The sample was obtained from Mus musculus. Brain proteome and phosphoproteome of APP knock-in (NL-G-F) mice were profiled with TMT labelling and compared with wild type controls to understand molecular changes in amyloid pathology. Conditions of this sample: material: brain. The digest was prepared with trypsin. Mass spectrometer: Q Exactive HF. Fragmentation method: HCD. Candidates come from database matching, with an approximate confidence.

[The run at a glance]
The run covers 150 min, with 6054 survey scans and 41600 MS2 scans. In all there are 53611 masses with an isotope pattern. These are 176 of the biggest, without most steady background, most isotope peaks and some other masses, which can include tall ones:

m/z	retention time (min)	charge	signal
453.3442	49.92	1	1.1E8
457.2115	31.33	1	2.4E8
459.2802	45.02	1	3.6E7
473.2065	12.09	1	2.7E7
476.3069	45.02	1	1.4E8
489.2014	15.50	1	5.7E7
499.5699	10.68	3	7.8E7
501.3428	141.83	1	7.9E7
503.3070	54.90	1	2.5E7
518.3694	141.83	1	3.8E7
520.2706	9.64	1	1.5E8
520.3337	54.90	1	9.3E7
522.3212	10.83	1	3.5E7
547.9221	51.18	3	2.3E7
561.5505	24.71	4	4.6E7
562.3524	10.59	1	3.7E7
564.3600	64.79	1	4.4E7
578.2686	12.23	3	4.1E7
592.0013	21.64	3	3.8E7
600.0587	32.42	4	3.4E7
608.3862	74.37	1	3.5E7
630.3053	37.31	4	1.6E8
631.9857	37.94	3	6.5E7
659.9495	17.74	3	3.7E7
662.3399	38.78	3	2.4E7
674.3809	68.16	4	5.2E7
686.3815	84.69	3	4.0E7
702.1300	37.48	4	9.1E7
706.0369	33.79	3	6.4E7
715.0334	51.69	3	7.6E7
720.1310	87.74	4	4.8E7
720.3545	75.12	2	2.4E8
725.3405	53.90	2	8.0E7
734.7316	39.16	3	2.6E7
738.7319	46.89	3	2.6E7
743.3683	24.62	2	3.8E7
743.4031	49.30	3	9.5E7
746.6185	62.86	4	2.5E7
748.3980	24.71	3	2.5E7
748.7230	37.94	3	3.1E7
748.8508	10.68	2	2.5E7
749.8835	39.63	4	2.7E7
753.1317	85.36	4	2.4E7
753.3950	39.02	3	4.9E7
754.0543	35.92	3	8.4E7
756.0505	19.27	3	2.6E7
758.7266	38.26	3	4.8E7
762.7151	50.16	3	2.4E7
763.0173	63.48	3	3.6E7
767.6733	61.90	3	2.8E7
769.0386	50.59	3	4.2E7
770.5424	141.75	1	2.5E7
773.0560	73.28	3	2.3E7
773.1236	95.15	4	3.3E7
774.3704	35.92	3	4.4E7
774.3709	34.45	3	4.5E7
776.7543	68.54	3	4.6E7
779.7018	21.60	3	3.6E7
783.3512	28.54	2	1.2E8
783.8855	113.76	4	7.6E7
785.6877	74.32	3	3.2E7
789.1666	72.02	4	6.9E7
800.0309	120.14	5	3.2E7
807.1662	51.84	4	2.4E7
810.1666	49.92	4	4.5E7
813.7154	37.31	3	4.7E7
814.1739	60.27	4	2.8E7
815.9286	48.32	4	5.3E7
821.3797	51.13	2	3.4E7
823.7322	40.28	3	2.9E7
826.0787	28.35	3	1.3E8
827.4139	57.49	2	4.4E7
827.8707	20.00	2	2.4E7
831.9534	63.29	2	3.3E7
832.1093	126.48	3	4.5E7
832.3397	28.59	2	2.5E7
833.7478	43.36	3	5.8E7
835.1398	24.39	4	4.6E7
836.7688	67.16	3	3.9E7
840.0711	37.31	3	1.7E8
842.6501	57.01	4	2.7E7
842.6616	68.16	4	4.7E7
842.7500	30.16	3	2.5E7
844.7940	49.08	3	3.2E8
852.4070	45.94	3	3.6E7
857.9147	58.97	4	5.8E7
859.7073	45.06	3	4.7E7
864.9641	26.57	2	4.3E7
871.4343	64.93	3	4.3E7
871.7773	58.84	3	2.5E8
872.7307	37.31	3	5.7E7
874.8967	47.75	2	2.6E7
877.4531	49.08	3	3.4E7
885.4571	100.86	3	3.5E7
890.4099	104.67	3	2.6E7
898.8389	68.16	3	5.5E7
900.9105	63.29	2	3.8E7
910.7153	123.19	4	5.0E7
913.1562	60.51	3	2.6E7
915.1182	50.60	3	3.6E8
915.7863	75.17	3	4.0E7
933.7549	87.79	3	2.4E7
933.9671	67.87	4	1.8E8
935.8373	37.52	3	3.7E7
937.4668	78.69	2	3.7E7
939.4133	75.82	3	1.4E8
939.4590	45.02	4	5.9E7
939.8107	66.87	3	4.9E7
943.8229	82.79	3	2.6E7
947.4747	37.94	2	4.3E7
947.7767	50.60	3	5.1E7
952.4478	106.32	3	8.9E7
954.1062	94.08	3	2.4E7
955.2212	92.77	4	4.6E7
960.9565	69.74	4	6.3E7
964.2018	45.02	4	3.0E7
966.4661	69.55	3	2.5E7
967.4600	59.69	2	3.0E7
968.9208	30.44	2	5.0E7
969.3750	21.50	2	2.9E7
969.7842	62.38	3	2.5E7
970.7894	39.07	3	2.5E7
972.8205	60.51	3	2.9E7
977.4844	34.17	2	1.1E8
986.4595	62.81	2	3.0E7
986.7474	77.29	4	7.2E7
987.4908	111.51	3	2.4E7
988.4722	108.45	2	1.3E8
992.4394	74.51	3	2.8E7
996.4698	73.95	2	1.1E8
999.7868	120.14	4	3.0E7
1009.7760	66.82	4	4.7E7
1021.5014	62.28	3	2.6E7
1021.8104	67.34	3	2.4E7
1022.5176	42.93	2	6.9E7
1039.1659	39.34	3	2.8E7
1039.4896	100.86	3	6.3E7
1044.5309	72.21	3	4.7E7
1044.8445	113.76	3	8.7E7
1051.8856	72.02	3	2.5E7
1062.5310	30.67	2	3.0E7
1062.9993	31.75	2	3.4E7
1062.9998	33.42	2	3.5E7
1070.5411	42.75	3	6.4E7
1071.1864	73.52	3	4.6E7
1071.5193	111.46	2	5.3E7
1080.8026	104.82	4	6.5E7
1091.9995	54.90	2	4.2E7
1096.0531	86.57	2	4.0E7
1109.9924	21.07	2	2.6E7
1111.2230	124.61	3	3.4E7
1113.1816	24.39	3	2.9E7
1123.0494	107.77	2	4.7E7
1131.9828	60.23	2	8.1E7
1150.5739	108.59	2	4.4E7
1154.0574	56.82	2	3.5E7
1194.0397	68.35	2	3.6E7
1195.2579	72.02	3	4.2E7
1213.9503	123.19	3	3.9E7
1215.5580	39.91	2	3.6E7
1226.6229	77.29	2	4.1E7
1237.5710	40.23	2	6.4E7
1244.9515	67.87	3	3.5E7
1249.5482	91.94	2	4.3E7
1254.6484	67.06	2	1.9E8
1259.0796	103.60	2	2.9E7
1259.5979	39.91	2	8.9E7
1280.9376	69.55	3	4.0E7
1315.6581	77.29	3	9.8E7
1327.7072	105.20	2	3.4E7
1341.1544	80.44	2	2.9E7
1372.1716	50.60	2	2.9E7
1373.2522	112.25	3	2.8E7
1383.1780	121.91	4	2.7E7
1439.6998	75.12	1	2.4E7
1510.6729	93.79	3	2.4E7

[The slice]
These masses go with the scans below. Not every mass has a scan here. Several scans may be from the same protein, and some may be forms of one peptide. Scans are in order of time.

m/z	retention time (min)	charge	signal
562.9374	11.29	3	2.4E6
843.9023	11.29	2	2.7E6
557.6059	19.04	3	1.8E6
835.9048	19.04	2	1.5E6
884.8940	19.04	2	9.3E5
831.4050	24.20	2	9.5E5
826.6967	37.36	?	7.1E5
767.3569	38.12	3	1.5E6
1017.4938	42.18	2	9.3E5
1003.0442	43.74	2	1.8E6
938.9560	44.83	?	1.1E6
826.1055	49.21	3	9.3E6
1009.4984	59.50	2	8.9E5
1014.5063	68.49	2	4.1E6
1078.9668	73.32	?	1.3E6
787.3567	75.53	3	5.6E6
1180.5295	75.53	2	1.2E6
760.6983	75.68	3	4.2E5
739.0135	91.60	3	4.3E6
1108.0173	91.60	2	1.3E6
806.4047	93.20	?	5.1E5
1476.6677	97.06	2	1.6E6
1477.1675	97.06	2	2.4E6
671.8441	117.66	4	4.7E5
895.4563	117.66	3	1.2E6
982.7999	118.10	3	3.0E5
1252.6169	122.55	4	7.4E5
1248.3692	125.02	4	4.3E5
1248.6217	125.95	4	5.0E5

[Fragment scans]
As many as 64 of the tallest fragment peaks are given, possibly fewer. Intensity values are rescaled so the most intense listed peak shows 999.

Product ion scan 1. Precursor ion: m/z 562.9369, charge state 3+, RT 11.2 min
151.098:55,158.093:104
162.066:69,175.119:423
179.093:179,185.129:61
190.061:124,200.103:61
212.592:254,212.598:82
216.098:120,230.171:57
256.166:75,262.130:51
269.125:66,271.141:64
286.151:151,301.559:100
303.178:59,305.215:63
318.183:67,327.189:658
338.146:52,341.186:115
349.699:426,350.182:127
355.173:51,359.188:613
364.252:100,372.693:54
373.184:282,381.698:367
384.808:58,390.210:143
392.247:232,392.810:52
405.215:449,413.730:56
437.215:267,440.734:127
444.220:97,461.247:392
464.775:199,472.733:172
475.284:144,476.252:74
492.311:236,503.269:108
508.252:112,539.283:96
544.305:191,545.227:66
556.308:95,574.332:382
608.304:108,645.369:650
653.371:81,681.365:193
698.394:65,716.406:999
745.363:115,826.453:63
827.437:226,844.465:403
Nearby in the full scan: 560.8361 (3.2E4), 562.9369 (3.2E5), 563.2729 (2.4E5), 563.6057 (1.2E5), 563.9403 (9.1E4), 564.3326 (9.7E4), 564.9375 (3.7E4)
Annotation: y7 at 716.406, y6 at 645.369, y7-H2O++ at 349.699, y1 at 175.119, y8 at 844.465, y4 at 461.247, y5 at 574.332, y3-NH3 at 373.184, b5-H3PO4++ at 437.215, b1 at 392.247, y8-NH3 at 827.437, b6-H3PO4++ at 472.733, y2-NH3 at 286.151, b2-CH4SO at 475.284, y3 at 390.210, SQ internal at 216.098, b4-H3PO4 at 745.363, b7-H3PO4++ at 508.252, b3-H3PO4 at 608.304, y1-NH3 at 158.093, a1 at 364.252, y4-NH3 at 444.220, b2 at 539.283, AAI internal at 256.166, y7-H2O at 698.394, QAA internal at 271.141, cleaved tag at 305.215, y8-H2O at 826.453, AI internal at 185.129, QA internal at 200.103, y2 at 303.178, y8-H2O++ at 413.730
ID: (tmtpro)-SM(ox)S(ph)HQAAIASQR [99%]
Protein: Vacuolar protein sorting-associated protein 26B (Vps26b, Q8C0E2)

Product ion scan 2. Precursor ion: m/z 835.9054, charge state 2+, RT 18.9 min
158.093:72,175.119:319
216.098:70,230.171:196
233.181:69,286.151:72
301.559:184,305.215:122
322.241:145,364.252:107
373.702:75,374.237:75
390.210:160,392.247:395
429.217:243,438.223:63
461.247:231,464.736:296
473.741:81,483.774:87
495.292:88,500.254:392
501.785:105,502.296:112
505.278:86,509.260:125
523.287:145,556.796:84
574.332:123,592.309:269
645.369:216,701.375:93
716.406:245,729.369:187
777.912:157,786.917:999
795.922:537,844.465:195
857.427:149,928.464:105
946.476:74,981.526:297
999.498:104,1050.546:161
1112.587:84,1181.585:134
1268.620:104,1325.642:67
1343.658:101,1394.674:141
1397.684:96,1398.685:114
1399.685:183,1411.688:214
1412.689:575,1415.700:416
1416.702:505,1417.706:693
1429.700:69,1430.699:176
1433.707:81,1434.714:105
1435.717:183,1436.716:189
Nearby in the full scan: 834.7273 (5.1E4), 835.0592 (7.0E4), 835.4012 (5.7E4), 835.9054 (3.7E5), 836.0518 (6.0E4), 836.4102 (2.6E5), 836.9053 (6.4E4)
Against scan 1, this peptide measures about 15.99 Da lighter. Recurring here: scan 1's b1, y1, y3, y4, y5, y6, y7 and y8. Moved by the same mass: scan 1's b2 to 523.287.
Annotation: precursor-H3PO4++ at 786.917, b1 at 392.247, b7-H3PO4++ at 500.254, y1 at 175.119, y9 at 981.526, b6-H3PO4++ at 464.736, b3-H3PO4 at 592.309, y7 at 716.406, y4 at 461.247, y6 at 645.369, y8 at 844.465, b4-H3PO4 at 729.369, y10-H3PO4 at 1050.546, y3 at 390.210, b5-H3PO4 at 857.427, b2 at 523.287, y11-H3PO4 at 1181.585, y5 at 574.332, cleaved tag at 305.215, a1 at 364.252, b6-H3PO4 at 928.464, b7-H3PO4 at 999.498, a2 at 495.292, b2-H2O at 505.278, b8-H3PO4++ at 556.796, b8-H3PO4 at 1112.587, y1-NH3 at 158.093, y2-NH3 at 286.151, SQ internal at 216.098
ID: (tmtpro)-SMS(ph)HQAAIASQR [99%]
Protein: Vacuolar protein sorting-associated protein 26B (Vps26b, Q8C0E2)

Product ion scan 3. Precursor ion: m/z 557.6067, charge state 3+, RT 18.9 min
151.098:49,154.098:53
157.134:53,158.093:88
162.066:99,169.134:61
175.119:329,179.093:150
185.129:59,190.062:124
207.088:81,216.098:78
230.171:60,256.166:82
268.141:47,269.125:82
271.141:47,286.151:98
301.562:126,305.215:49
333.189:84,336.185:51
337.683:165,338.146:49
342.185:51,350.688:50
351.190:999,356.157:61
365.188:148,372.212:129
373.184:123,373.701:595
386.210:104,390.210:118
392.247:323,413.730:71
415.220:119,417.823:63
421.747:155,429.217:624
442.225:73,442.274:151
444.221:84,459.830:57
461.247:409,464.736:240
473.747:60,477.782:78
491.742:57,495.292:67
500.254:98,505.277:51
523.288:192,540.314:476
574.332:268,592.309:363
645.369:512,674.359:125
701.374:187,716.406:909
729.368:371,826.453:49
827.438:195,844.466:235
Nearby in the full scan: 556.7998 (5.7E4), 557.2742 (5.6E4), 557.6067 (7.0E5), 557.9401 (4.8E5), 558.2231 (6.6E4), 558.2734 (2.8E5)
The same neutral mass as scan 2, in a different charge state and at about the same time. Shared peaks include that scan's b2, y1, y3, y4, y5, y6, y7 and y8.
Annotation: y7 at 716.406, b5-H3PO4++ at 429.217, y6 at 645.369, y4 at 461.247, b4-H3PO4 at 729.368, b3-H3PO4 at 592.309, y1 at 175.119, b1 at 392.247, y5 at 574.332, b6-H3PO4++ at 464.736, y8 at 844.466, y8-NH3 at 827.438, b2 at 523.288, b4-H3PO4++ at 365.188, y3-NH3 at 373.184, y3 at 390.210, y2-NH3 at 286.151, b7-H3PO4++ at 500.254, y1-NH3 at 158.093, y4-NH3 at 444.221, AAI internal at 256.166, SQ internal at 216.098, y8-H2O++ at 413.730, a2 at 495.292, AI internal at 185.129, AI-CO internal at 157.134, b2-H2O at 505.277, y8-H2O at 826.453, cleaved tag at 305.215, QAA internal at 271.141
ID: (tmtpro)-SMS(ph)HQAAIASQR [99%]
Protein: Vacuolar protein sorting-associated protein 26B (Vps26b, Q8C0E2)

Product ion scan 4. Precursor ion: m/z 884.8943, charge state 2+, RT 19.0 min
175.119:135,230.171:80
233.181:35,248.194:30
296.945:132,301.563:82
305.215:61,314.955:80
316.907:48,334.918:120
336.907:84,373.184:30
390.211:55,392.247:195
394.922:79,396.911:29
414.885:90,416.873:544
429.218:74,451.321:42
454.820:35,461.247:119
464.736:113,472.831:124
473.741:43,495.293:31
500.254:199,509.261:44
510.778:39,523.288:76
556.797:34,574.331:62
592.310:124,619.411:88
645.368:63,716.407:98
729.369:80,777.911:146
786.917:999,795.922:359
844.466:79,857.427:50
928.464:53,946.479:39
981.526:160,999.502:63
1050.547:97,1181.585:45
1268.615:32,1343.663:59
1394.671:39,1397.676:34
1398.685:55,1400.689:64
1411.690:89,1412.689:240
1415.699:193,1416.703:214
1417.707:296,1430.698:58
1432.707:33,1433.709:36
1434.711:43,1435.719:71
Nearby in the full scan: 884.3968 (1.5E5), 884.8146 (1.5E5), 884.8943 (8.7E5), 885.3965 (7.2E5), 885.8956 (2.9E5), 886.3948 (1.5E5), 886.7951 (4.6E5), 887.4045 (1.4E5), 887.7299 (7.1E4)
Annotation: y9 at 981.526, y1 at 175.119, y4 at 461.247, y7 at 716.407, y10-H3PO4 at 1050.547, y8 at 844.466, y6 at 645.368, y5 at 574.331, cleaved tag at 305.215, y3 at 390.211, y3-NH3 at 373.184
ID: (tmtpro)-S(ph)M(ox)S(ph)HQAAIASQR with an M+2 precursor [90%]
Protein: Vacuolar protein sorting-associated protein 26B (Vps26b, Q8C0E2)

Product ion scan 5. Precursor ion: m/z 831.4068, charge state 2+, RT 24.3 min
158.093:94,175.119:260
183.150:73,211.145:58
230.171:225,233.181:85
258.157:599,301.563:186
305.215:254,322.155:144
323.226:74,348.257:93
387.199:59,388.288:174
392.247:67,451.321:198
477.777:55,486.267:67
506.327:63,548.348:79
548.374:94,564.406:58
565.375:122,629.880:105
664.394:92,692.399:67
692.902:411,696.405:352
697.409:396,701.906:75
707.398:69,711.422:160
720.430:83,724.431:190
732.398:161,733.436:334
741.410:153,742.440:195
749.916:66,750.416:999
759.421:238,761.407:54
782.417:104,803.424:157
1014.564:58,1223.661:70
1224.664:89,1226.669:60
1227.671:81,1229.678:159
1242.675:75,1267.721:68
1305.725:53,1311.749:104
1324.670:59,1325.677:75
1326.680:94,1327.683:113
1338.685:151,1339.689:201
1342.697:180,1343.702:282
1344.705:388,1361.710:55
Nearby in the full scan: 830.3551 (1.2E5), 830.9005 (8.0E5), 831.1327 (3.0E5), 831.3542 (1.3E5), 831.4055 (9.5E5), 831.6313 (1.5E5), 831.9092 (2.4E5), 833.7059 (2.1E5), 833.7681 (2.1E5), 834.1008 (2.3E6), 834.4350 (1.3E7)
Annotation: cleaved tag at 305.215, y1 at 451.321, b4-H2O at 732.398, precursor-H3PO4++ at 782.417, b2 at 548.348, b1 at 392.247, y2 at 564.406
ID: (tmtpro)-SRSDT(ph)S(ph)LK(tmtpro) [70%]; else (tmtpro)-SRS(ph)DTS(ph)LK(tmtpro) [10%]; else (tmtpro)-SRS(ph)DT(ph)SLK(tmtpro) [5%]
These differ only in where the modification sits.
Protein: Fatty acid synthase (Fasn, P19096)

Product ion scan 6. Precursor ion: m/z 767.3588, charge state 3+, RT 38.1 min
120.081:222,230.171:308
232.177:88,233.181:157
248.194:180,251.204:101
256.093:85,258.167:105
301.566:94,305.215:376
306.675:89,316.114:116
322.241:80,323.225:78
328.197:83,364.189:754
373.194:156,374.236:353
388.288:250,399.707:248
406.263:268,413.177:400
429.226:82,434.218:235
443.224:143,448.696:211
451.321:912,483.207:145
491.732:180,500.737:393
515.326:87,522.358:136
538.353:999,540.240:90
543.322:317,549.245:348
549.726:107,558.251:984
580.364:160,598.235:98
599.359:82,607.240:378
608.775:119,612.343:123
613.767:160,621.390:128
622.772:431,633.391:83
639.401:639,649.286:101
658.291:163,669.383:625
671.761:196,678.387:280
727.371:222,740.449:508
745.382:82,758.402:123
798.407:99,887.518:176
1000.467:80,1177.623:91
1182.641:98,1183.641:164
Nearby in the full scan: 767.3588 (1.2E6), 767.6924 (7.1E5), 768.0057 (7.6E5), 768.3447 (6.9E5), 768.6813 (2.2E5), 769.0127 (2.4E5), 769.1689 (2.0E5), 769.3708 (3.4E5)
Annotation: y2 at 538.353, b8-H3PO4++ at 558.251, y1 at 451.321, b4-H3PO4++ at 364.189, y3 at 639.401, y4 at 740.449, b9-H3PO4++ at 622.772, b4++ at 413.177, b7-H3PO4++ at 500.737, b8++ at 607.240, cleaved tag at 305.215, b2 at 543.322, b1 at 406.263, b5-H3PO4++ at 399.707, imm(F) at 120.081, b4-H3PO4 at 727.371, b5++ at 448.696, b9++ at 671.761, y5 at 887.518, b10-H3PO4++ at 658.291, b6-H2O++ at 483.207, b6-H3PO4++ at 443.224, y3-H2O at 621.390, b3-H3PO4 at 612.343, DEA internal at 316.114, b7++ at 549.726, b5-H3PO4 at 798.407, b8-H2O++ at 598.235, b3-H3PO4++ at 306.675, a2 at 515.326, b7-H3PO4 at 1000.467
ID: (tmtpro)-THS(ph)DASDDEAFTTSK(tmtpro) [99%]
Protein: Rho GTPase-activating protein 5 (Arhgap5, P97393)

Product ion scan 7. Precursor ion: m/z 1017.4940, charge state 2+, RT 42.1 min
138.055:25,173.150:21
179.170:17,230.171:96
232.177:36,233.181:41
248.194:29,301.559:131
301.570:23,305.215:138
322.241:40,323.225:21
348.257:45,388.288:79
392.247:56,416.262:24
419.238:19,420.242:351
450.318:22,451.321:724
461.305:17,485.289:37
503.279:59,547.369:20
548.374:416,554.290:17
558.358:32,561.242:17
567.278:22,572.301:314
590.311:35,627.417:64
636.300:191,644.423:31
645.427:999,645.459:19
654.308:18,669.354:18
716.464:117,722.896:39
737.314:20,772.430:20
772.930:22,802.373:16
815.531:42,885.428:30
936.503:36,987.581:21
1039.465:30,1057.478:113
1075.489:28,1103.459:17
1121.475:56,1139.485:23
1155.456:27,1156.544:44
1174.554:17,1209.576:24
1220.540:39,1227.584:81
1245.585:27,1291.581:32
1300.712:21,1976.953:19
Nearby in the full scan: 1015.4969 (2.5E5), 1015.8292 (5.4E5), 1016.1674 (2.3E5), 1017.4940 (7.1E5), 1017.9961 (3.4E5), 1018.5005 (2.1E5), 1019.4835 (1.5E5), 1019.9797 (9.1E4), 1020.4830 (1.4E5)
Annotation: y3 at 645.427, y1 at 451.321, y2 at 548.374, b1 at 420.242, b3-H3PO4 at 636.300, cleaved tag at 305.215, y4 at 716.464, y3-H2O at 627.417, b2-CH4SO at 503.279, a1 at 392.247, b8-H3PO4 at 1121.475, y5 at 815.531, b9-H3PO4 at 1220.540, y7-H2O++ at 485.289, b10-H3PO4 at 1291.581, b8-CH4SO at 1155.456, b2 at 567.278, y7 at 987.581, y10 at 1300.712
ID: (tmtpro)-DM(ox)S(ph)PSEGDVAPPK(tmtpro) [90%]; else (tmtpro)-DM(ox)SPS(ph)EGDVAPPK(tmtpro) [5%]
These differ only in where the modification sits.
Protein: Capping protein inhibiting regulator of actin like (Cracdl, E9Q3M9)

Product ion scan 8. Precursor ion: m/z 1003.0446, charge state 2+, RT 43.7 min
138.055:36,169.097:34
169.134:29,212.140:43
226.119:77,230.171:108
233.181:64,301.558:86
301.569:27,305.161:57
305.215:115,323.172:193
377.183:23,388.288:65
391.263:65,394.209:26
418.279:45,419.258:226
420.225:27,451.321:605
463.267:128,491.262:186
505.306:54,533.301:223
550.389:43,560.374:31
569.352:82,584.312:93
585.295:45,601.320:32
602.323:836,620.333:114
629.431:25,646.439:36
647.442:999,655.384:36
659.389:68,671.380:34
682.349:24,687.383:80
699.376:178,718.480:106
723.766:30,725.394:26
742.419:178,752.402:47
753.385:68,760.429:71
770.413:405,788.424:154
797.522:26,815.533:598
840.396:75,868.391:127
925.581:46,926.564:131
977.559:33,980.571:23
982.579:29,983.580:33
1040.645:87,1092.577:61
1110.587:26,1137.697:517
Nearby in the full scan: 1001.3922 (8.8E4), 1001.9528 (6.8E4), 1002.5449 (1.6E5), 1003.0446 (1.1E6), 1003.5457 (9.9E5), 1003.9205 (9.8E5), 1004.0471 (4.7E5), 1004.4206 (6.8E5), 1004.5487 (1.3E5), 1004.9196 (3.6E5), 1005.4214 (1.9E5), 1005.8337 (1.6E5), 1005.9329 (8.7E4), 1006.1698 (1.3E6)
Annotation: y3 at 647.442, b3-H3PO4 at 602.323, y1 at 451.321, y5 at 815.533, y8 at 1137.697, b5-H3PO4 at 770.413, b1 at 419.258, b2 at 533.301, PPQ internal at 323.172, PAPPQ internal at 491.262, b4-H3PO4 at 699.376, y6-NH3 at 926.564, b5 at 868.391, cleaved tag at 305.215, y4 at 718.480, y7 at 1040.645, y8++ at 569.352, PQ internal at 226.119, a5 at 840.396, a1 at 391.263, b8-H3PO4 at 1092.577, a2 at 505.306, y2 at 550.389, PA internal at 169.097, PPQP internal at 420.225, APPQ internal at 394.209, y3-H2O at 629.431
ID: (tmtpro)-NNS(ph)PAPPQPAPVK(tmtpro) [99%]
Protein: Cyclin-dependent kinase 12 (Cdk12, Q14AX6)

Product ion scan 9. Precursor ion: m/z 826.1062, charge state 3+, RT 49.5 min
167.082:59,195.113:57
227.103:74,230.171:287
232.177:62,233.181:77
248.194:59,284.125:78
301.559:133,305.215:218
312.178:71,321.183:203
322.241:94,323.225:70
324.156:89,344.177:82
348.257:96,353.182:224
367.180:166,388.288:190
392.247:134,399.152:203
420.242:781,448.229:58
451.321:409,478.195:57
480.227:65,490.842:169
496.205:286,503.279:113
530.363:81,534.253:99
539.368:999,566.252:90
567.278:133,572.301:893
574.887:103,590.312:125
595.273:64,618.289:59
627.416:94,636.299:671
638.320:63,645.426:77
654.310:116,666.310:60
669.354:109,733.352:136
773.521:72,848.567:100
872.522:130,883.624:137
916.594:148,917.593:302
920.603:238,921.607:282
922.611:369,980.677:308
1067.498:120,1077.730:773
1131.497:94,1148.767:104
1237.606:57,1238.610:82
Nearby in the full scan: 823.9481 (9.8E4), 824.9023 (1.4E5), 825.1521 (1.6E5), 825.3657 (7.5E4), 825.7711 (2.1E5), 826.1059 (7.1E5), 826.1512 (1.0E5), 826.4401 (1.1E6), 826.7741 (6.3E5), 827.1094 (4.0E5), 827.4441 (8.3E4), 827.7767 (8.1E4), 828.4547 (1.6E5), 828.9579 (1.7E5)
Annotation: y4++ at 539.368, b1 at 420.242, y4 at 1077.730, b3-H3PO4 at 636.299, y1 at 451.321, y3 at 980.677, PPEGD internal at 496.205, cleaved tag at 305.215, PEGD internal at 399.152, y3++ at 490.842, y2 at 883.624, b4-H3PO4 at 733.352, a1 at 392.247, b2 at 567.278, b2-CH4SO at 503.279, y5 at 1148.767, y5++ at 574.887, PPK(tmtpro) internal at 627.416, b8-H3PO4 at 1131.497, PPE internal at 324.156, PK(tmtpro) internal at 530.363, PEG internal at 284.125, PE internal at 227.103, PPEGDV internal at 595.273, PP internal at 195.113
ID: (tmtpro)-DM(ox)S(ph)PPEGDVAPPK(tmtpro)K(tmtpro) [99%]
Protein: Capping protein inhibiting regulator of actin like (Cracdl, E9Q3M9)

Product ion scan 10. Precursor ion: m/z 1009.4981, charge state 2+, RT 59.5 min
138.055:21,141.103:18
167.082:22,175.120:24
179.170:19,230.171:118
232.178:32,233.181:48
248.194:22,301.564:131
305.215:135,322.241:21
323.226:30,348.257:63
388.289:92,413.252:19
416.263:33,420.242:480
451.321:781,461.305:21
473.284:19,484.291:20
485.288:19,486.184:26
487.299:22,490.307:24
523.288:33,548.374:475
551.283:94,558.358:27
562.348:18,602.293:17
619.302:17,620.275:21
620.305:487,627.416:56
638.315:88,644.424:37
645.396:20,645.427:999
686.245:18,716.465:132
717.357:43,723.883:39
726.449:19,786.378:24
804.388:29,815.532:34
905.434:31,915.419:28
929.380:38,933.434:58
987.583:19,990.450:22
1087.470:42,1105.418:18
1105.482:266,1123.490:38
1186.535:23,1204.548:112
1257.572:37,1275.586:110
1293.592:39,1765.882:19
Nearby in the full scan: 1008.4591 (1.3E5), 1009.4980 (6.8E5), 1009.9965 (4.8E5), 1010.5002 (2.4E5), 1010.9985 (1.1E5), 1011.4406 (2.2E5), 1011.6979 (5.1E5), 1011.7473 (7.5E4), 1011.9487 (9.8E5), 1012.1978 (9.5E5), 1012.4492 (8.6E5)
Against scan 7, the neutral mass is about 15.99 Da lighter. Recurring here: scan 7's b1, y1, y2, y3, y4, y5 and y7. Shifted by that mass: that scan's b2 to 551.283.
Annotation: y3 at 645.427, y1 at 451.321, b3-H2O at 620.305, b1 at 420.242, y2 at 548.374, b8-H3PO4 at 1105.482, cleaved tag at 305.215, y4 at 716.465, b9-H3PO4 at 1204.548, b10-H3PO4 at 1275.586, b2 at 551.283, b3 at 638.315, b6-H3PO4 at 933.434, y3-H2O at 627.416, b4-H2O at 717.357, y5 at 815.532, a2 at 523.288, b5-H3PO4 at 804.388, b7-H3PO4 at 990.450, y7-H2O++ at 485.288, y7 at 987.583
ID: (tmtpro)-DMSPS(ph)EGDVAPPK(tmtpro) [55%]; else (tmtpro)-DMS(ph)PSEGDVAPPK(tmtpro) [45%]
These differ only in where the modification sits.
Protein: Capping protein inhibiting regulator of actin like (Cracdl, E9Q3M9)

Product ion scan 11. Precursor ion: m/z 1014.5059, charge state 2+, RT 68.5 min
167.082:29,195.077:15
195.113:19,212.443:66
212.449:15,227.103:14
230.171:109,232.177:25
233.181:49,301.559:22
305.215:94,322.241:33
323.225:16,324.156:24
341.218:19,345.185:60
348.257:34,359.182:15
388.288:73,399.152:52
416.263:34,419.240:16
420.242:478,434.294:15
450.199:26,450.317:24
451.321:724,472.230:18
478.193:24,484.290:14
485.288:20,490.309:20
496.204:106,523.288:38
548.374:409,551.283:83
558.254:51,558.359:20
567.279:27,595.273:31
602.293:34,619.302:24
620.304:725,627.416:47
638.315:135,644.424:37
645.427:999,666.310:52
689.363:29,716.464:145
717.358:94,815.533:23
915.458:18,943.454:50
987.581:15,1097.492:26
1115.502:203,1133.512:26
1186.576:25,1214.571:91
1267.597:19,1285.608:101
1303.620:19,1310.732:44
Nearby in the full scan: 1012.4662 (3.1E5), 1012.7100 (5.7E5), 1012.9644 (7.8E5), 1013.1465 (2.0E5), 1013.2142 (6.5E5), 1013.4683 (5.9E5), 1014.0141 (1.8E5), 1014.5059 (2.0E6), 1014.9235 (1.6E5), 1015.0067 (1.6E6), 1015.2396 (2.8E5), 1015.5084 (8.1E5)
Annotation: y3 at 645.427, b3-H3PO4 at 620.304, y1 at 451.321, b1 at 420.242, y2 at 548.374, b8-H3PO4 at 1115.502, y4 at 716.464, PPEGD internal at 496.204, b10-H3PO4 at 1285.608, b4-H3PO4 at 717.358, cleaved tag at 305.215, b9-H3PO4 at 1214.571, b2 at 551.283, PEGD internal at 399.152, b6-H3PO4 at 943.454, y3-H2O at 627.416, y10 at 1310.732, a2 at 523.288, PPEGDV internal at 595.273, PPE internal at 324.156, y5 at 815.533, y7-H2O++ at 485.288, PP internal at 195.113, y7 at 987.581, y1-NH3 at 434.294, PE internal at 227.103
ID: (tmtpro)-DMS(ph)PPEGDVAPPK(tmtpro) [99%]
Protein: Capping protein inhibiting regulator of actin like (Cracdl, E9Q3M9)

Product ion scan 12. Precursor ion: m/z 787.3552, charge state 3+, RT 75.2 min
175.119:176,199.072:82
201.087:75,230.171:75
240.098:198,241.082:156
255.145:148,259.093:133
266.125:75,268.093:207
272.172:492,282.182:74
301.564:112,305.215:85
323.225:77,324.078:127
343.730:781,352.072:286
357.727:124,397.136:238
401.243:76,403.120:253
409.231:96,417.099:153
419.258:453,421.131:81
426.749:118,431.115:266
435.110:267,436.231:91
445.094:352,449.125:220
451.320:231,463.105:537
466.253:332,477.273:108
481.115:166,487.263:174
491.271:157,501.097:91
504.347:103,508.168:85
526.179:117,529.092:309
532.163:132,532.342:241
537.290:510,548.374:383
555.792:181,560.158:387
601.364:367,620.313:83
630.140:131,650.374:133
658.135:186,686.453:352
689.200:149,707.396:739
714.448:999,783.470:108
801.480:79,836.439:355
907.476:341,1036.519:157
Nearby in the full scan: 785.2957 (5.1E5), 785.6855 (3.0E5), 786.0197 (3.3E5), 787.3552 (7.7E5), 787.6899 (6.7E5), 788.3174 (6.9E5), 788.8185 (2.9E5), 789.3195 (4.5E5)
Annotation: b4-H3PO4 at 714.448, y7 at 707.396, y5 at 537.290, y2 at 272.172, b1 at 419.258, b3-H3PO4 at 601.364, y8 at 836.439, y9 at 907.476, y4 at 466.253, b2 at 532.342, y1 at 175.119, y10 at 1036.519, y2-NH3 at 255.145, y6 at 650.374, a2 at 504.347, y3 at 409.231, cleaved tag at 305.215, b5-H3PO4 at 801.480, AGH internal at 266.125
ID: (tmtpro)-NIS(ph)LSS(ph)EEEAEGLAGHPR [95%]
Protein: Rab-like protein 6 (Rabl6, Q5U3K5)

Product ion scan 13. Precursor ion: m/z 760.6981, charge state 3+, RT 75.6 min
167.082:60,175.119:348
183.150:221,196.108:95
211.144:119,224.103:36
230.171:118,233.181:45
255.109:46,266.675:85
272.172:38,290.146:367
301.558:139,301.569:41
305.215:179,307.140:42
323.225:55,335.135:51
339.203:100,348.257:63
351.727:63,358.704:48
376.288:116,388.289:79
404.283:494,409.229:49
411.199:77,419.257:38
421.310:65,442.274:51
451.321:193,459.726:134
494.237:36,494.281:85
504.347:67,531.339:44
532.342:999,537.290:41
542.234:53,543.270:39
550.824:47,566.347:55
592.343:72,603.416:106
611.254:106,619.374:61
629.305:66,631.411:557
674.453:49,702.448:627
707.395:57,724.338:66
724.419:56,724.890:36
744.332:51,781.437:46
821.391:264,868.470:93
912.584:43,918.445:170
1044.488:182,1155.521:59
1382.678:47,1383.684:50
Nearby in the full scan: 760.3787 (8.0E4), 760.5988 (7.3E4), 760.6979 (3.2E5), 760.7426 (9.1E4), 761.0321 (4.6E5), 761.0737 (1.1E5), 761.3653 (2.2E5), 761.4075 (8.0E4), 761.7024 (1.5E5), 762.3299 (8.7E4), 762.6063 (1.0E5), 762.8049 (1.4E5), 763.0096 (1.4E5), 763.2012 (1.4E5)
Annotation: b2 at 532.342, y1 at 175.119, b17-H2O++ at 1044.488, cleaved tag at 305.215, a2 at 504.347, b3 at 619.374, y7 at 707.395, y3 at 409.229, y5 at 537.290, y2 at 272.172, b1 at 419.257
ID: (tmtpro)-NISLS(ph)SEEEAEGLAGHPR [40%]; else (tmtpro)-NISLSS(ph)EEEAEGLAGHPR [25%]; else another sequence or form [35%]
These differ only in where the modification sits.
Protein: Rab-like protein 6 (Rabl6, Q5U3K5), if the peptide is right

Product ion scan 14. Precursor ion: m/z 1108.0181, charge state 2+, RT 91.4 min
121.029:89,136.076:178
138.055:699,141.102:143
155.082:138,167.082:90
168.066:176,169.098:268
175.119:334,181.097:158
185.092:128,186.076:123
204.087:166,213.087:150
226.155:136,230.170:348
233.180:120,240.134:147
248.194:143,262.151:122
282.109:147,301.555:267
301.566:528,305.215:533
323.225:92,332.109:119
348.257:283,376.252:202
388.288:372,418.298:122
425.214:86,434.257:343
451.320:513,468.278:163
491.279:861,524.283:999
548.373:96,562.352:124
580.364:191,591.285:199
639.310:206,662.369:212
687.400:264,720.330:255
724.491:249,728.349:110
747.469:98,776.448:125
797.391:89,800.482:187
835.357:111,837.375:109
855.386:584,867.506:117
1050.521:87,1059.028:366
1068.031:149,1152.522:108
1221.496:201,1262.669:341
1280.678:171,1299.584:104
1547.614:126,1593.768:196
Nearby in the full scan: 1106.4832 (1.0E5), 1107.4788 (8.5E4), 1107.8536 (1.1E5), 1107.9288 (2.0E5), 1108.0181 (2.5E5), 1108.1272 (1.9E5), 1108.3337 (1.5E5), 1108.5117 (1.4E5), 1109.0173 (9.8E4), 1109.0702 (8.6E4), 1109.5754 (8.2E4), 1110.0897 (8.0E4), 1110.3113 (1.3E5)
Annotation: y4 at 524.283, y7 at 855.386, cleaved tag at 305.215, precursor-H3PO4++ at 1059.028, b1 at 434.257, b8-H3PO4 at 1262.669, y1 at 175.119, b3 at 662.369, y5 at 639.310, b11-H3PO4 at 1593.768, imm(Y) at 136.076, y2 at 262.151, DSE internal at 332.109, y12-H3PO4++ at 728.349, y7-H2O at 837.375, y10-H3PO4 at 1152.522, y11-H3PO4 at 1299.584, b11-H3PO4++ at 797.391, y3 at 425.214
ID: (tmtpro)-ELDRFS(ph)LDSEDVYSR [80%]; else (tmtpro)-ELDRFSLDS(ph)EDVYSR [20%]
These differ only in where the modification sits.
Protein: SH3 and multiple ankyrin repeat domains protein 2 (Shank2, Q80Z38)

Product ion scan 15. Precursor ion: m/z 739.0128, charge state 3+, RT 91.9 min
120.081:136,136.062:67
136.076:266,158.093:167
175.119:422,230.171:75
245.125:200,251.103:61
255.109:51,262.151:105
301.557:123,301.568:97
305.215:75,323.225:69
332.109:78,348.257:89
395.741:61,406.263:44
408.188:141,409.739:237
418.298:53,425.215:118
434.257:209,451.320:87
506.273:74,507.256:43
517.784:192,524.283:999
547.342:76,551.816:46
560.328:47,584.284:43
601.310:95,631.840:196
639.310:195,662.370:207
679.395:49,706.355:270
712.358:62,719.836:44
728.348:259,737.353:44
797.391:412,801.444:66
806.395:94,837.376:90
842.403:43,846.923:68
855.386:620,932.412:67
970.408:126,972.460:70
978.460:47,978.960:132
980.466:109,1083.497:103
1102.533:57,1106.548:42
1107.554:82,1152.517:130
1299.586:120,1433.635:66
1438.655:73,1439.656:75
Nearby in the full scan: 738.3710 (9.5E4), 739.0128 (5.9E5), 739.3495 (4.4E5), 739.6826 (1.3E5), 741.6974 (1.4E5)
Annotation: y4 at 524.283, y7 at 855.386, y1 at 175.119, b11-H3PO4++ at 797.391, precursor-H3PO4+++ at 706.355, imm(Y) at 136.076, y12-H3PO4++ at 728.348, b4++ at 409.739, b1 at 434.257, b3 at 662.370, y2-NH3 at 245.125, b8-H3PO4++ at 631.840, y5 at 639.310, b6-H3PO4++ at 517.784, y1-NH3 at 158.093, y3-NH3 at 408.188, imm(F) at 120.081, y10-H3PO4 at 1152.517, y8 at 970.408, y11-H3PO4 at 1299.586, y3 at 425.215, y2 at 262.151, y9 at 1083.497, y7-H2O at 837.376, DSE internal at 332.109, b2 at 547.342, cleaved tag at 305.215, y4-H2O at 506.273, b12-H3PO4++ at 846.923, b4-NH3 at 801.444, YS internal at 251.103, a1 at 406.263, y14-H3PO4++ at 842.403, y4-NH3 at 507.256
ID: (tmtpro)-ELDRFS(ph)LDSEDVYSR [99%]
Protein: SH3 and multiple ankyrin repeat domains protein 2 (Shank2, Q80Z38)

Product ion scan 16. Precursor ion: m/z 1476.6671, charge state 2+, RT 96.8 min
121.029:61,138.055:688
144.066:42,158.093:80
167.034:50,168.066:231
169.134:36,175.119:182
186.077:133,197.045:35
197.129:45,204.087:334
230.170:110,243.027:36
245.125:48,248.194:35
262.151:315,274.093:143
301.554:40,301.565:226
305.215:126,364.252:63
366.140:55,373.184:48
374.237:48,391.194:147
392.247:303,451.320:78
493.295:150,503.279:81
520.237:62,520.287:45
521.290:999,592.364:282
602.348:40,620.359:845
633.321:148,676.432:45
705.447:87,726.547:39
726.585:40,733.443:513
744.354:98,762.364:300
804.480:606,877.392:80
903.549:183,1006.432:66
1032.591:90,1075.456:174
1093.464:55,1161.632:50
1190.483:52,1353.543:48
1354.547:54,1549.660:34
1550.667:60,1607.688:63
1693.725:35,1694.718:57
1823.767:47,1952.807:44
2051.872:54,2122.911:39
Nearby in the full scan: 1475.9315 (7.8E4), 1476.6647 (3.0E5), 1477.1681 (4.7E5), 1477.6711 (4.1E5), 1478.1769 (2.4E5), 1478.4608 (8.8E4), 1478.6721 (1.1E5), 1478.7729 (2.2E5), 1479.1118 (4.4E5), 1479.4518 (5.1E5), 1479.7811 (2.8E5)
Annotation: b2 at 521.290, b3 at 620.359, b5 at 804.480, b4 at 733.443, y2 at 262.151, b1 at 392.247, y6 at 762.364, a3 at 592.364, b6 at 903.549, y1 at 175.119, y9-H3PO4 at 1075.456, a2 at 493.295, y5 at 633.321, y3 at 391.194, cleaved tag at 305.215, y6-H2O at 744.354, b7 at 1032.591, a4 at 705.447, b2-H2O at 503.279, y1-NH3 at 158.093, y7 at 877.392, y8 at 1006.432, a1 at 364.252, y4 at 520.237, y13-H3PO4 isotope at 1550.667, y15-H3PO4 isotope at 1694.718, y11-H3PO4 isotope at 1354.547, y10-H3PO4 at 1190.483, b8 at 1161.632, y11-H3PO4 at 1353.543, y2-NH3 at 245.125, y3-H2O at 373.184, PV internal at 197.129, b3-H2O at 602.348, PV-CO internal at 169.134, y15-H3PO4 at 1693.725, y13-H3PO4 at 1549.660
ID: (tmtpro)-SEVIAVEESGPVYDS(ph)EDELEESR [90%]; else (tmtpro)-SEVIAVEES(ph)GPVYDSEDELEESR [10%]
These differ only in where the modification sits.
Protein: Capping protein inhibiting regulator of actin like (Cracdl, E9Q3M9)

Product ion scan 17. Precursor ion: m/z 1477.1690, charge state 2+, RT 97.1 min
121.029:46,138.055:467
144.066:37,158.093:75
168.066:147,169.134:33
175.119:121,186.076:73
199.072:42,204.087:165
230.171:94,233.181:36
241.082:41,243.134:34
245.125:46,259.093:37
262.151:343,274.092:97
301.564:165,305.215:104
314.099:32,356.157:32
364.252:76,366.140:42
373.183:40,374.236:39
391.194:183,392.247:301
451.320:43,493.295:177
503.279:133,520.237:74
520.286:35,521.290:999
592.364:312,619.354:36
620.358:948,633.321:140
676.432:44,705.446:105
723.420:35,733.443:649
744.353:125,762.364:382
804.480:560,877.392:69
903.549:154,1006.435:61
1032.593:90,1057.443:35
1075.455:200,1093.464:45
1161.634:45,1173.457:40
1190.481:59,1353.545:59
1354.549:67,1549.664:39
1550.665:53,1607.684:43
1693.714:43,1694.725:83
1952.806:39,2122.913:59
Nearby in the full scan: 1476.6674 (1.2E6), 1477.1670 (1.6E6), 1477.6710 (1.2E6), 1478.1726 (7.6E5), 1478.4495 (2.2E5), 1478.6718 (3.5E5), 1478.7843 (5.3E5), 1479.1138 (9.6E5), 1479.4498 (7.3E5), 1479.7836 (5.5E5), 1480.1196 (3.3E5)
Annotation: b2 at 521.290, b3 at 620.358, b4 at 733.443, b5 at 804.480, y6 at 762.364, y2 at 262.151, a3 at 592.364, b1 at 392.247, y9-H3PO4 at 1075.455, y3 at 391.194, a2 at 493.295, b6 at 903.549, y5 at 633.321, b2-H2O at 503.279, y6-H2O at 744.353, y1 at 175.119, a4 at 705.446, cleaved tag at 305.215, b7 at 1032.593, y15-H3PO4 isotope at 1694.725, a1 at 364.252, y1-NH3 at 158.093, y4 at 520.237, y7 at 877.392, y11-H3PO4 isotope at 1354.549, y8 at 1006.435, y11-H3PO4 at 1353.545, y10-H3PO4 at 1190.481, y13-H3PO4 isotope at 1550.665, y2-NH3 at 245.125, b8 at 1161.634, y15-H3PO4 at 1693.714, EE-H2O internal at 241.082, y3-H2O at 373.183, y13-H3PO4 at 1549.664, EE internal at 259.093, EL internal at 243.134
ID: (tmtpro)-SEVIAVEESGPVYDS(ph)EDELEESR with an M+1 precursor [90%]; else (tmtpro)-SEVIAVEES(ph)GPVYDSEDELEESR with an M+1 precursor [10%]
These differ only in where the modification sits.
Protein: Capping protein inhibiting regulator of actin like (Cracdl, E9Q3M9)

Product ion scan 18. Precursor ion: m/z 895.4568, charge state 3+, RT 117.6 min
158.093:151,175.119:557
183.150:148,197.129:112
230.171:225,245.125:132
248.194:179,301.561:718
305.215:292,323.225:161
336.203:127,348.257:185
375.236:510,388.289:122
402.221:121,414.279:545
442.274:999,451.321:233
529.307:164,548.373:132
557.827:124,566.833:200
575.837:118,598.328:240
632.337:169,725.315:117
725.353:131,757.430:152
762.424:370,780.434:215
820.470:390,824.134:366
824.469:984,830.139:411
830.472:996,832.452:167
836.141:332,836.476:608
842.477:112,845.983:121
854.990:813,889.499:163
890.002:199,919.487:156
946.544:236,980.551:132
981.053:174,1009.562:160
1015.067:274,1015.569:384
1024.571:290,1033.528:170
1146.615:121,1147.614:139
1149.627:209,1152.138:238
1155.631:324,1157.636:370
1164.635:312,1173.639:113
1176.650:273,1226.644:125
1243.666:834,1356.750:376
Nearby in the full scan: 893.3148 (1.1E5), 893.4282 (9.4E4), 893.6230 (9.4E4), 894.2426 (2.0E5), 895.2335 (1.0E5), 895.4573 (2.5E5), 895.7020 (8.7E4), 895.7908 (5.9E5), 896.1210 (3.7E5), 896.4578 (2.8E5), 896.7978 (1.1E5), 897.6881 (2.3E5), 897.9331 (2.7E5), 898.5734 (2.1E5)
Annotation: b1 at 442.274, y12 at 1243.666, y16++ at 854.990, y1 at 175.119, a1 at 414.279, y3 at 375.236, y13 at 1356.750, cleaved tag at 305.215, b3-H3PO4 at 598.328, y17-H3PO4++ isotope at 890.002, y10 at 1033.528, y6 at 632.337, y8 at 832.452, b2 at 529.307, y17-H3PO4++ at 889.499, y9 at 919.487, y1-NH3 at 158.093, y11 isotope at 1147.614, y2-NH3 at 245.125, y12-NH3 at 1226.644, y16-H2O++ at 845.983, y11 at 1146.615
ID: (tmtpro)-HSS(ph)IS(ph)PVRLPLNSSLGAELSR [95%]; else (tmtpro)-HS(ph)SIS(ph)PVRLPLNSSLGAELSR [5%]
These differ only in where the modification sits.
Protein: Cyclin-dependent kinase 12 (Cdk12, Q14AX6)

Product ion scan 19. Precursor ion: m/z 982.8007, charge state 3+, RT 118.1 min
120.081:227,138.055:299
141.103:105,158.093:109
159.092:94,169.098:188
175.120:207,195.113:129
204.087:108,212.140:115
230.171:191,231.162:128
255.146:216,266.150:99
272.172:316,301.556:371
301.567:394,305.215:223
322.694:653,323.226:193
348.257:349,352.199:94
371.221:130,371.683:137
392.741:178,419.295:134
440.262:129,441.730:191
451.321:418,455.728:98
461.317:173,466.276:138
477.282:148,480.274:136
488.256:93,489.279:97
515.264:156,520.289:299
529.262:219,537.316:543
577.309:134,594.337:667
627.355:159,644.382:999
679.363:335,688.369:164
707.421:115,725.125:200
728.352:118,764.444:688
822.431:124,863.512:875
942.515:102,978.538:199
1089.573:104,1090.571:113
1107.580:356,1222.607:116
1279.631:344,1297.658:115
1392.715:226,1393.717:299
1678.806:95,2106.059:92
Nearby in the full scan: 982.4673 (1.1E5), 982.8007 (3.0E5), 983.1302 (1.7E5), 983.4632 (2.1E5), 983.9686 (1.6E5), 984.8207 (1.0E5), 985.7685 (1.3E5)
Annotation: b3-H3PO4 at 644.382, y9 at 863.512, y8 at 764.444, y6 at 594.337, b3-H3PO4++ at 322.694, y5 at 537.316, y11 at 1107.580, y13 at 1279.631, y2 at 272.172, y14 isotope at 1393.717, y5-NH3 at 520.289, imm(F) at 120.081, y14 at 1392.715, cleaved tag at 305.215, b6++ at 529.262, y2-NH3 at 255.146, y1 at 175.120, y10 at 978.538, PA internal at 169.098, b1 at 461.317, b3++ at 371.683, b6-H3PO4++ at 480.274, y6-NH3 at 577.309, b4-H3PO4++ at 371.221, y4 at 440.262, PP internal at 195.113, b1++ at 231.162, b10-H3PO4++ at 728.352, y12 at 1222.607, y7 at 707.421, y11-H2O isotope at 1090.571, y1-NH3 at 158.093, PA-CO internal at 141.103, y11-H2O at 1089.573, PPA internal at 266.150, b5++ at 455.728, y21-H3PO4 at 2106.059
ID: (tmtpro)-RNS(ph)PAFLST(ph)DLGDEDVGLGPPAPR with an M+1 precursor [50%]; else (tmtpro)-RNS(ph)PAFLS(ph)TDLGDEDVGLGPPAPR with an M+1 precursor [45%]
These differ only in where the modification sits.
Protein: SH3 and multiple ankyrin repeat domains protein 2 (Shank2, Q80Z38)

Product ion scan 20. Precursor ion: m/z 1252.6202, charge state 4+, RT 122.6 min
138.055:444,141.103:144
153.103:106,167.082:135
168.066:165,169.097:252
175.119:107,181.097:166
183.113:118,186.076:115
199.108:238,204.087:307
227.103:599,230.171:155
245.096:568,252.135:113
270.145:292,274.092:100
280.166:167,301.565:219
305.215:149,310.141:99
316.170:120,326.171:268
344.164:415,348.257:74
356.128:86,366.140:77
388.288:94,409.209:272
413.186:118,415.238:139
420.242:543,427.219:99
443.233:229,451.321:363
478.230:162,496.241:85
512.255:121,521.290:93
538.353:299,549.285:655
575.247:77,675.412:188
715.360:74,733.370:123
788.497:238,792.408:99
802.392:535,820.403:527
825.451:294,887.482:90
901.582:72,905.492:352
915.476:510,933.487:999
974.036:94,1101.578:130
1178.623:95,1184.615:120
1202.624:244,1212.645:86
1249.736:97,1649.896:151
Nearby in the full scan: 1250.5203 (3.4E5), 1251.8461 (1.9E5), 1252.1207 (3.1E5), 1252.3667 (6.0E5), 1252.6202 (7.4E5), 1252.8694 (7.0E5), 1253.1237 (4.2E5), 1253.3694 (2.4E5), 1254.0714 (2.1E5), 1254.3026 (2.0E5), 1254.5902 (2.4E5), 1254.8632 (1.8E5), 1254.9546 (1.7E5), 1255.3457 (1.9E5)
Annotation: b6 at 933.487, b2 at 549.285, EP internal at 227.103, PM(ox) internal at 245.096, b1 at 420.242, b5-H2O at 802.392, b5 at 820.403, b6-H2O at 915.476, PM(ox)V internal at 344.164, y1 at 451.321, a6 at 905.492, y2 at 538.353, y12++ at 825.451, PAT internal at 270.145, PEV internal at 326.171, PA internal at 169.097, b9 at 1202.624, y4 at 788.497, TP internal at 199.108, PM(ox)VV internal at 443.233, y3 at 675.412, TP-H2O internal at 181.097, y12 at 1649.896, cleaved tag at 305.215, PA-CO internal at 141.103, b8 at 1101.578, b4 at 733.370, b9-H2O at 1184.615, PAT-H2O internal at 252.135, a5 at 792.408, TPEV internal at 427.219, y8 at 1249.736, y15++ at 974.036, a2 at 521.290, PATPE internal at 496.241, b4-H2O at 715.360, y5 at 901.582
ID: (tmtpro)-DEPSSLPATPEVTEPM(ox)VVSVPS(ph)LES(ph)PSLPESSPNHILHSK(tmtpro) with an M+2 precursor [45%]; else (tmtpro)-DEPSSLPATPEVT(ph)EPM(ox)VVS(ph)VPSLESPSLPESSPNHILHSK(tmtpro) with an M+2 precursor [10%]; else (tmtpro)-DEPSSLPATPEVTEPM(ox)VVSVPSLES(ph)PS(ph)LPESSPNHILHSK(tmtpro) with an M+2 precursor [5%]; else (tmtpro)-DEPSSLPAT(ph)PEVTEPM(ox)VVSVPSLES(ph)PSLPESSPNHILHSK(tmtpro) with an M+2 precursor [5%]; else another sequence or form [35%]
These differ only in where the modification sits.
Protein: Capping protein inhibiting regulator of actin like (Cracdl, E9Q3M9), if the peptide is right

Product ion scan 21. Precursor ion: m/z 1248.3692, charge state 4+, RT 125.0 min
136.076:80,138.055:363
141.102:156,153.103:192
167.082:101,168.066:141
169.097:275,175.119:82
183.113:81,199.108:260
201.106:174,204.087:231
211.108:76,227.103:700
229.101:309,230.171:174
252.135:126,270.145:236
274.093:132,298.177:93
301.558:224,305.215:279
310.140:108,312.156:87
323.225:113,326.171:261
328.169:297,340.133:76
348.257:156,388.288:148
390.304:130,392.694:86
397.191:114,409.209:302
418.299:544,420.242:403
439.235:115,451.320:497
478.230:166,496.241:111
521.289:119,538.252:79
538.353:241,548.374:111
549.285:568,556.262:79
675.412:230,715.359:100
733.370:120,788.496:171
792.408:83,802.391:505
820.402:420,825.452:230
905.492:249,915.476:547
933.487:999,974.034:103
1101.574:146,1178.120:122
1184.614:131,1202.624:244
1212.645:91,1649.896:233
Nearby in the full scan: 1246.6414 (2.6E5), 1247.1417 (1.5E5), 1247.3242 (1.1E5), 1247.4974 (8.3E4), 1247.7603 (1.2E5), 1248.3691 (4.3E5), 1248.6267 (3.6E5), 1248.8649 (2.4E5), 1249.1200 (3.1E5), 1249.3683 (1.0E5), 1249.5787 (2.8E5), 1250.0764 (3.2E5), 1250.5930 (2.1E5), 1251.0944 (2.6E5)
Annotation: b6 at 933.487, EP internal at 227.103, b2 at 549.285, b6-H2O at 915.476, b5-H2O at 802.391, y1 at 451.320, b5 at 820.402, b1 at 420.242, PM internal at 229.101, PMV internal at 328.169, cleaved tag at 305.215, PA internal at 169.097, PEV internal at 326.171, TP internal at 199.108, a6 at 905.492, b9 at 1202.624, y2 at 538.353, PAT internal at 270.145, y12 at 1649.896, y12++ at 825.452, y3 at 675.412, PM-CO internal at 201.106, y4 at 788.496, PA-CO internal at 141.102, b8 at 1101.574, b9-H2O at 1184.614, PAT-H2O internal at 252.135, b4 at 733.370, a2 at 521.289, PATPE internal at 496.241, y15++ at 974.034, b4-H2O at 715.359, SLP internal at 298.177, a5 at 792.408, PEVTE internal at 556.262
ID: (tmtpro)-DEPSSLPATPEVTEPMVVS(ph)VPSLES(ph)PSLPESSPNHILHSK(tmtpro) with an M+1 precursor [25%]; else (tmtpro)-DEPSSLPATPEVTEPMVVSVPS(ph)LES(ph)PSLPESSPNHILHSK(tmtpro) with an M+1 precursor [20%]; else (tmtpro)-DEPSSLPATPEVT(ph)EPMVVSVPSLES(ph)PSLPESSPNHILHSK(tmtpro) with an M+1 precursor [15%]; else (tmtpro)-DEPSSLPATPEVTEPMVVS(ph)VPS(ph)LESPSLPESSPNHILHSK(tmtpro) with an M+1 precursor [5%]; else another sequence or form [35%]
These differ only in where the modification sits.
Protein: Capping protein inhibiting regulator of actin like (Cracdl, E9Q3M9), if the peptide is right

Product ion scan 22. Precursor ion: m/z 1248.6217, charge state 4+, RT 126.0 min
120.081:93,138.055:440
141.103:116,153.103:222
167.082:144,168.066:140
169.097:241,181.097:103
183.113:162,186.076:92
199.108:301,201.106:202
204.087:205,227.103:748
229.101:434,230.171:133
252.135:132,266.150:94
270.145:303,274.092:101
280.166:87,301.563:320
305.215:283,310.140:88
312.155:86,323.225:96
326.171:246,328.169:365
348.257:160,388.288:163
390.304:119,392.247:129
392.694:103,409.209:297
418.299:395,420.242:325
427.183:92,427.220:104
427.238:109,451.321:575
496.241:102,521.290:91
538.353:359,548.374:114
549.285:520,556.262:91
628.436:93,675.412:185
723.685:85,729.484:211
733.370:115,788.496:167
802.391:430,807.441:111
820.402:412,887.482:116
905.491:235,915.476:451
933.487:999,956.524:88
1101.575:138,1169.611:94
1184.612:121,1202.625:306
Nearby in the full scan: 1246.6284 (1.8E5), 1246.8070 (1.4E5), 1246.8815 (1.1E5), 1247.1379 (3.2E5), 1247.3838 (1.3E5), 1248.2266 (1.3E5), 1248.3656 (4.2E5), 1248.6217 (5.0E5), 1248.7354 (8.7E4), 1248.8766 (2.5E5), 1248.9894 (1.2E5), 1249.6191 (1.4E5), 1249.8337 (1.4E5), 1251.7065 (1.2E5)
Annotation: b6 at 933.487, y1 at 451.321, b2 at 549.285, b6-H2O at 915.476, b5-H2O at 802.391, b5 at 820.402, PMV internal at 328.169, y2 at 538.353, b1 at 420.242, b9 at 1202.625, PAT internal at 270.145, cleaved tag at 305.215, PEV internal at 326.171, a6 at 905.491, y3 at 675.412, y4 at 788.496, b8 at 1101.575, PAT-H2O internal at 252.135, a1 at 392.247, b9-H2O at 1184.612, b4 at 733.370, PMVV internal at 427.238, TPEV internal at 427.220, PATPE internal at 496.241, a2 at 521.290, PEVTE internal at 556.262
ID: (tmtpro)-DEPSSLPATPEVTEPMVVSVPSLES(ph)PSLPESS(ph)PNHILHSK(tmtpro) with an M+2 precursor [25%]; else (tmtpro)-DEPSSLPATPEVTEPMVVSVPSLESPSLPES(ph)S(ph)PNHILHSK(tmtpro) with an M+2 precursor [5%]; else (tmtpro)-DEPSSLPATPEVTEPMVVSVPSLES(ph)PSLPES(ph)SPNHILHSK(tmtpro) with an M+2 precursor [5%]; else (tmtpro)-DEPSSLPATPEVTEPMVVSVPSLESPS(ph)LPESS(ph)PNHILHSK(tmtpro) with an M+2 precursor [5%]; else another sequence or form [60%]
These differ only in where the modification sits.
Protein: Capping protein inhibiting regulator of actin like (Cracdl, E9Q3M9), if the peptide is right

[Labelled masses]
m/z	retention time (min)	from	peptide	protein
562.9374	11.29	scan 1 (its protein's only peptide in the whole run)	(tmtpro)-SM(ox)S(ph)HQAAIASQR	Vps26b (rests on one peptide)
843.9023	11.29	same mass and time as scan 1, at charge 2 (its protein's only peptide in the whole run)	(tmtpro)-SM(ox)S(ph)HQAAIASQR	Vps26b (rests on one peptide)
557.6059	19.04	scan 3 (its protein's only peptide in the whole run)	(tmtpro)-SMS(ph)HQAAIASQR	Vps26b (rests on one peptide)
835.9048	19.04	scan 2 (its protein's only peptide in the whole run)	(tmtpro)-SMS(ph)HQAAIASQR	Vps26b (rests on one peptide)
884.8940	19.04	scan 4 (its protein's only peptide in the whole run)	(tmtpro)-S(ph)M(ox)S(ph)HQAAIASQR with an M+2 precursor	Vps26b (rests on one peptide)
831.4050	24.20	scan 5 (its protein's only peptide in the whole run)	(tmtpro)-SRSDT(ph)S(ph)LK(tmtpro) (site uncertain)	Fasn (rests on one peptide)
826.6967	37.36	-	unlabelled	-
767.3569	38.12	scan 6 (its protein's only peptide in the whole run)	(tmtpro)-THS(ph)DASDDEAFTTSK(tmtpro)	Arhgap5 (rests on one peptide)
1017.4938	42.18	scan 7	(tmtpro)-DM(ox)S(ph)PSEGDVAPPK(tmtpro) (site uncertain)	Cracdl
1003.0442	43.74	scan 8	(tmtpro)-NNS(ph)PAPPQPAPVK(tmtpro)	Cdk12
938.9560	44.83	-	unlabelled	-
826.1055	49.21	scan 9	(tmtpro)-DM(ox)S(ph)PPEGDVAPPK(tmtpro)K(tmtpro)	Cracdl
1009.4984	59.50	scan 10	(tmtpro)-DMSPS(ph)EGDVAPPK(tmtpro) (site uncertain)	Cracdl
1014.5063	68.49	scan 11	(tmtpro)-DMS(ph)PPEGDVAPPK(tmtpro)	Cracdl
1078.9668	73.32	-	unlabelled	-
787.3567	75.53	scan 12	(tmtpro)-NIS(ph)LSS(ph)EEEAEGLAGHPR	Rabl6
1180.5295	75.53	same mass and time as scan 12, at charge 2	(tmtpro)-NIS(ph)LSS(ph)EEEAEGLAGHPR	Rabl6
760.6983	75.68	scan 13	(tmtpro)-NISLS(ph)SEEEAEGLAGHPR (only a guess)	Rabl6, if the peptide is right
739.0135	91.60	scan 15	(tmtpro)-ELDRFS(ph)LDSEDVYSR	Shank2
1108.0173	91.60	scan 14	(tmtpro)-ELDRFS(ph)LDSEDVYSR (site uncertain)	Shank2
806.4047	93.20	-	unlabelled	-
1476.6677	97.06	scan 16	(tmtpro)-SEVIAVEESGPVYDS(ph)EDELEESR (site uncertain)	Cracdl
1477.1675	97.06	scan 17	(tmtpro)-SEVIAVEESGPVYDS(ph)EDELEESR with an M+1 precursor (site uncertain)	Cracdl
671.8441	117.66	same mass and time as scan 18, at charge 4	(tmtpro)-HSS(ph)IS(ph)PVRLPLNSSLGAELSR (site uncertain)	Cdk12
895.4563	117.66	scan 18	(tmtpro)-HSS(ph)IS(ph)PVRLPLNSSLGAELSR (site uncertain)	Cdk12
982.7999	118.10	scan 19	(tmtpro)-RNS(ph)PAFLST(ph)DLGDEDVGLGPPAPR with an M+1 precursor (site uncertain)	Shank2
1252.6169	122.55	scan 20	(tmtpro)-DEPSSLPATPEVTEPM(ox)VVSVPS(ph)LES(ph)PSLPESSPNHILHSK(tmtpro) with an M+2 precursor (only a guess)	Cracdl, if the peptide is right
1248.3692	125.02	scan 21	(tmtpro)-DEPSSLPATPEVTEPMVVS(ph)VPSLES(ph)PSLPESSPNHILHSK(tmtpro) with an M+1 precursor (only a guess)	Cracdl, if the peptide is right
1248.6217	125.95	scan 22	(tmtpro)-DEPSSLPATPEVTEPMVVSVPSLES(ph)PSLPESS(ph)PNHILHSK(tmtpro) with an M+2 precursor (only a guess)	Cracdl, if the peptide is right

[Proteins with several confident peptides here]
- Scans 7, 9, 10, 11, 16 and 17: 4 peptides of Capping protein inhibiting regulator of actin like (Cracdl, E9Q3M9). These scans cover residues 61-83, 505-518 and 568-580 of its 1175 residues. Scans 20, 21 and 22 may belong here too.
- Scans 8 and 18: 2 peptides of Cyclin-dependent kinase 12 (Cdk12, Q14AX6). These scans cover residues 380-400 and 1077-1089 of its 1484 residues.
- Scans 14, 15 and 19: 2 peptides of SH3 and multiple ankyrin repeat domains protein 2 (Shank2, Q80Z38). These scans cover residues 581-595 and 722-745 of its 1476 residues.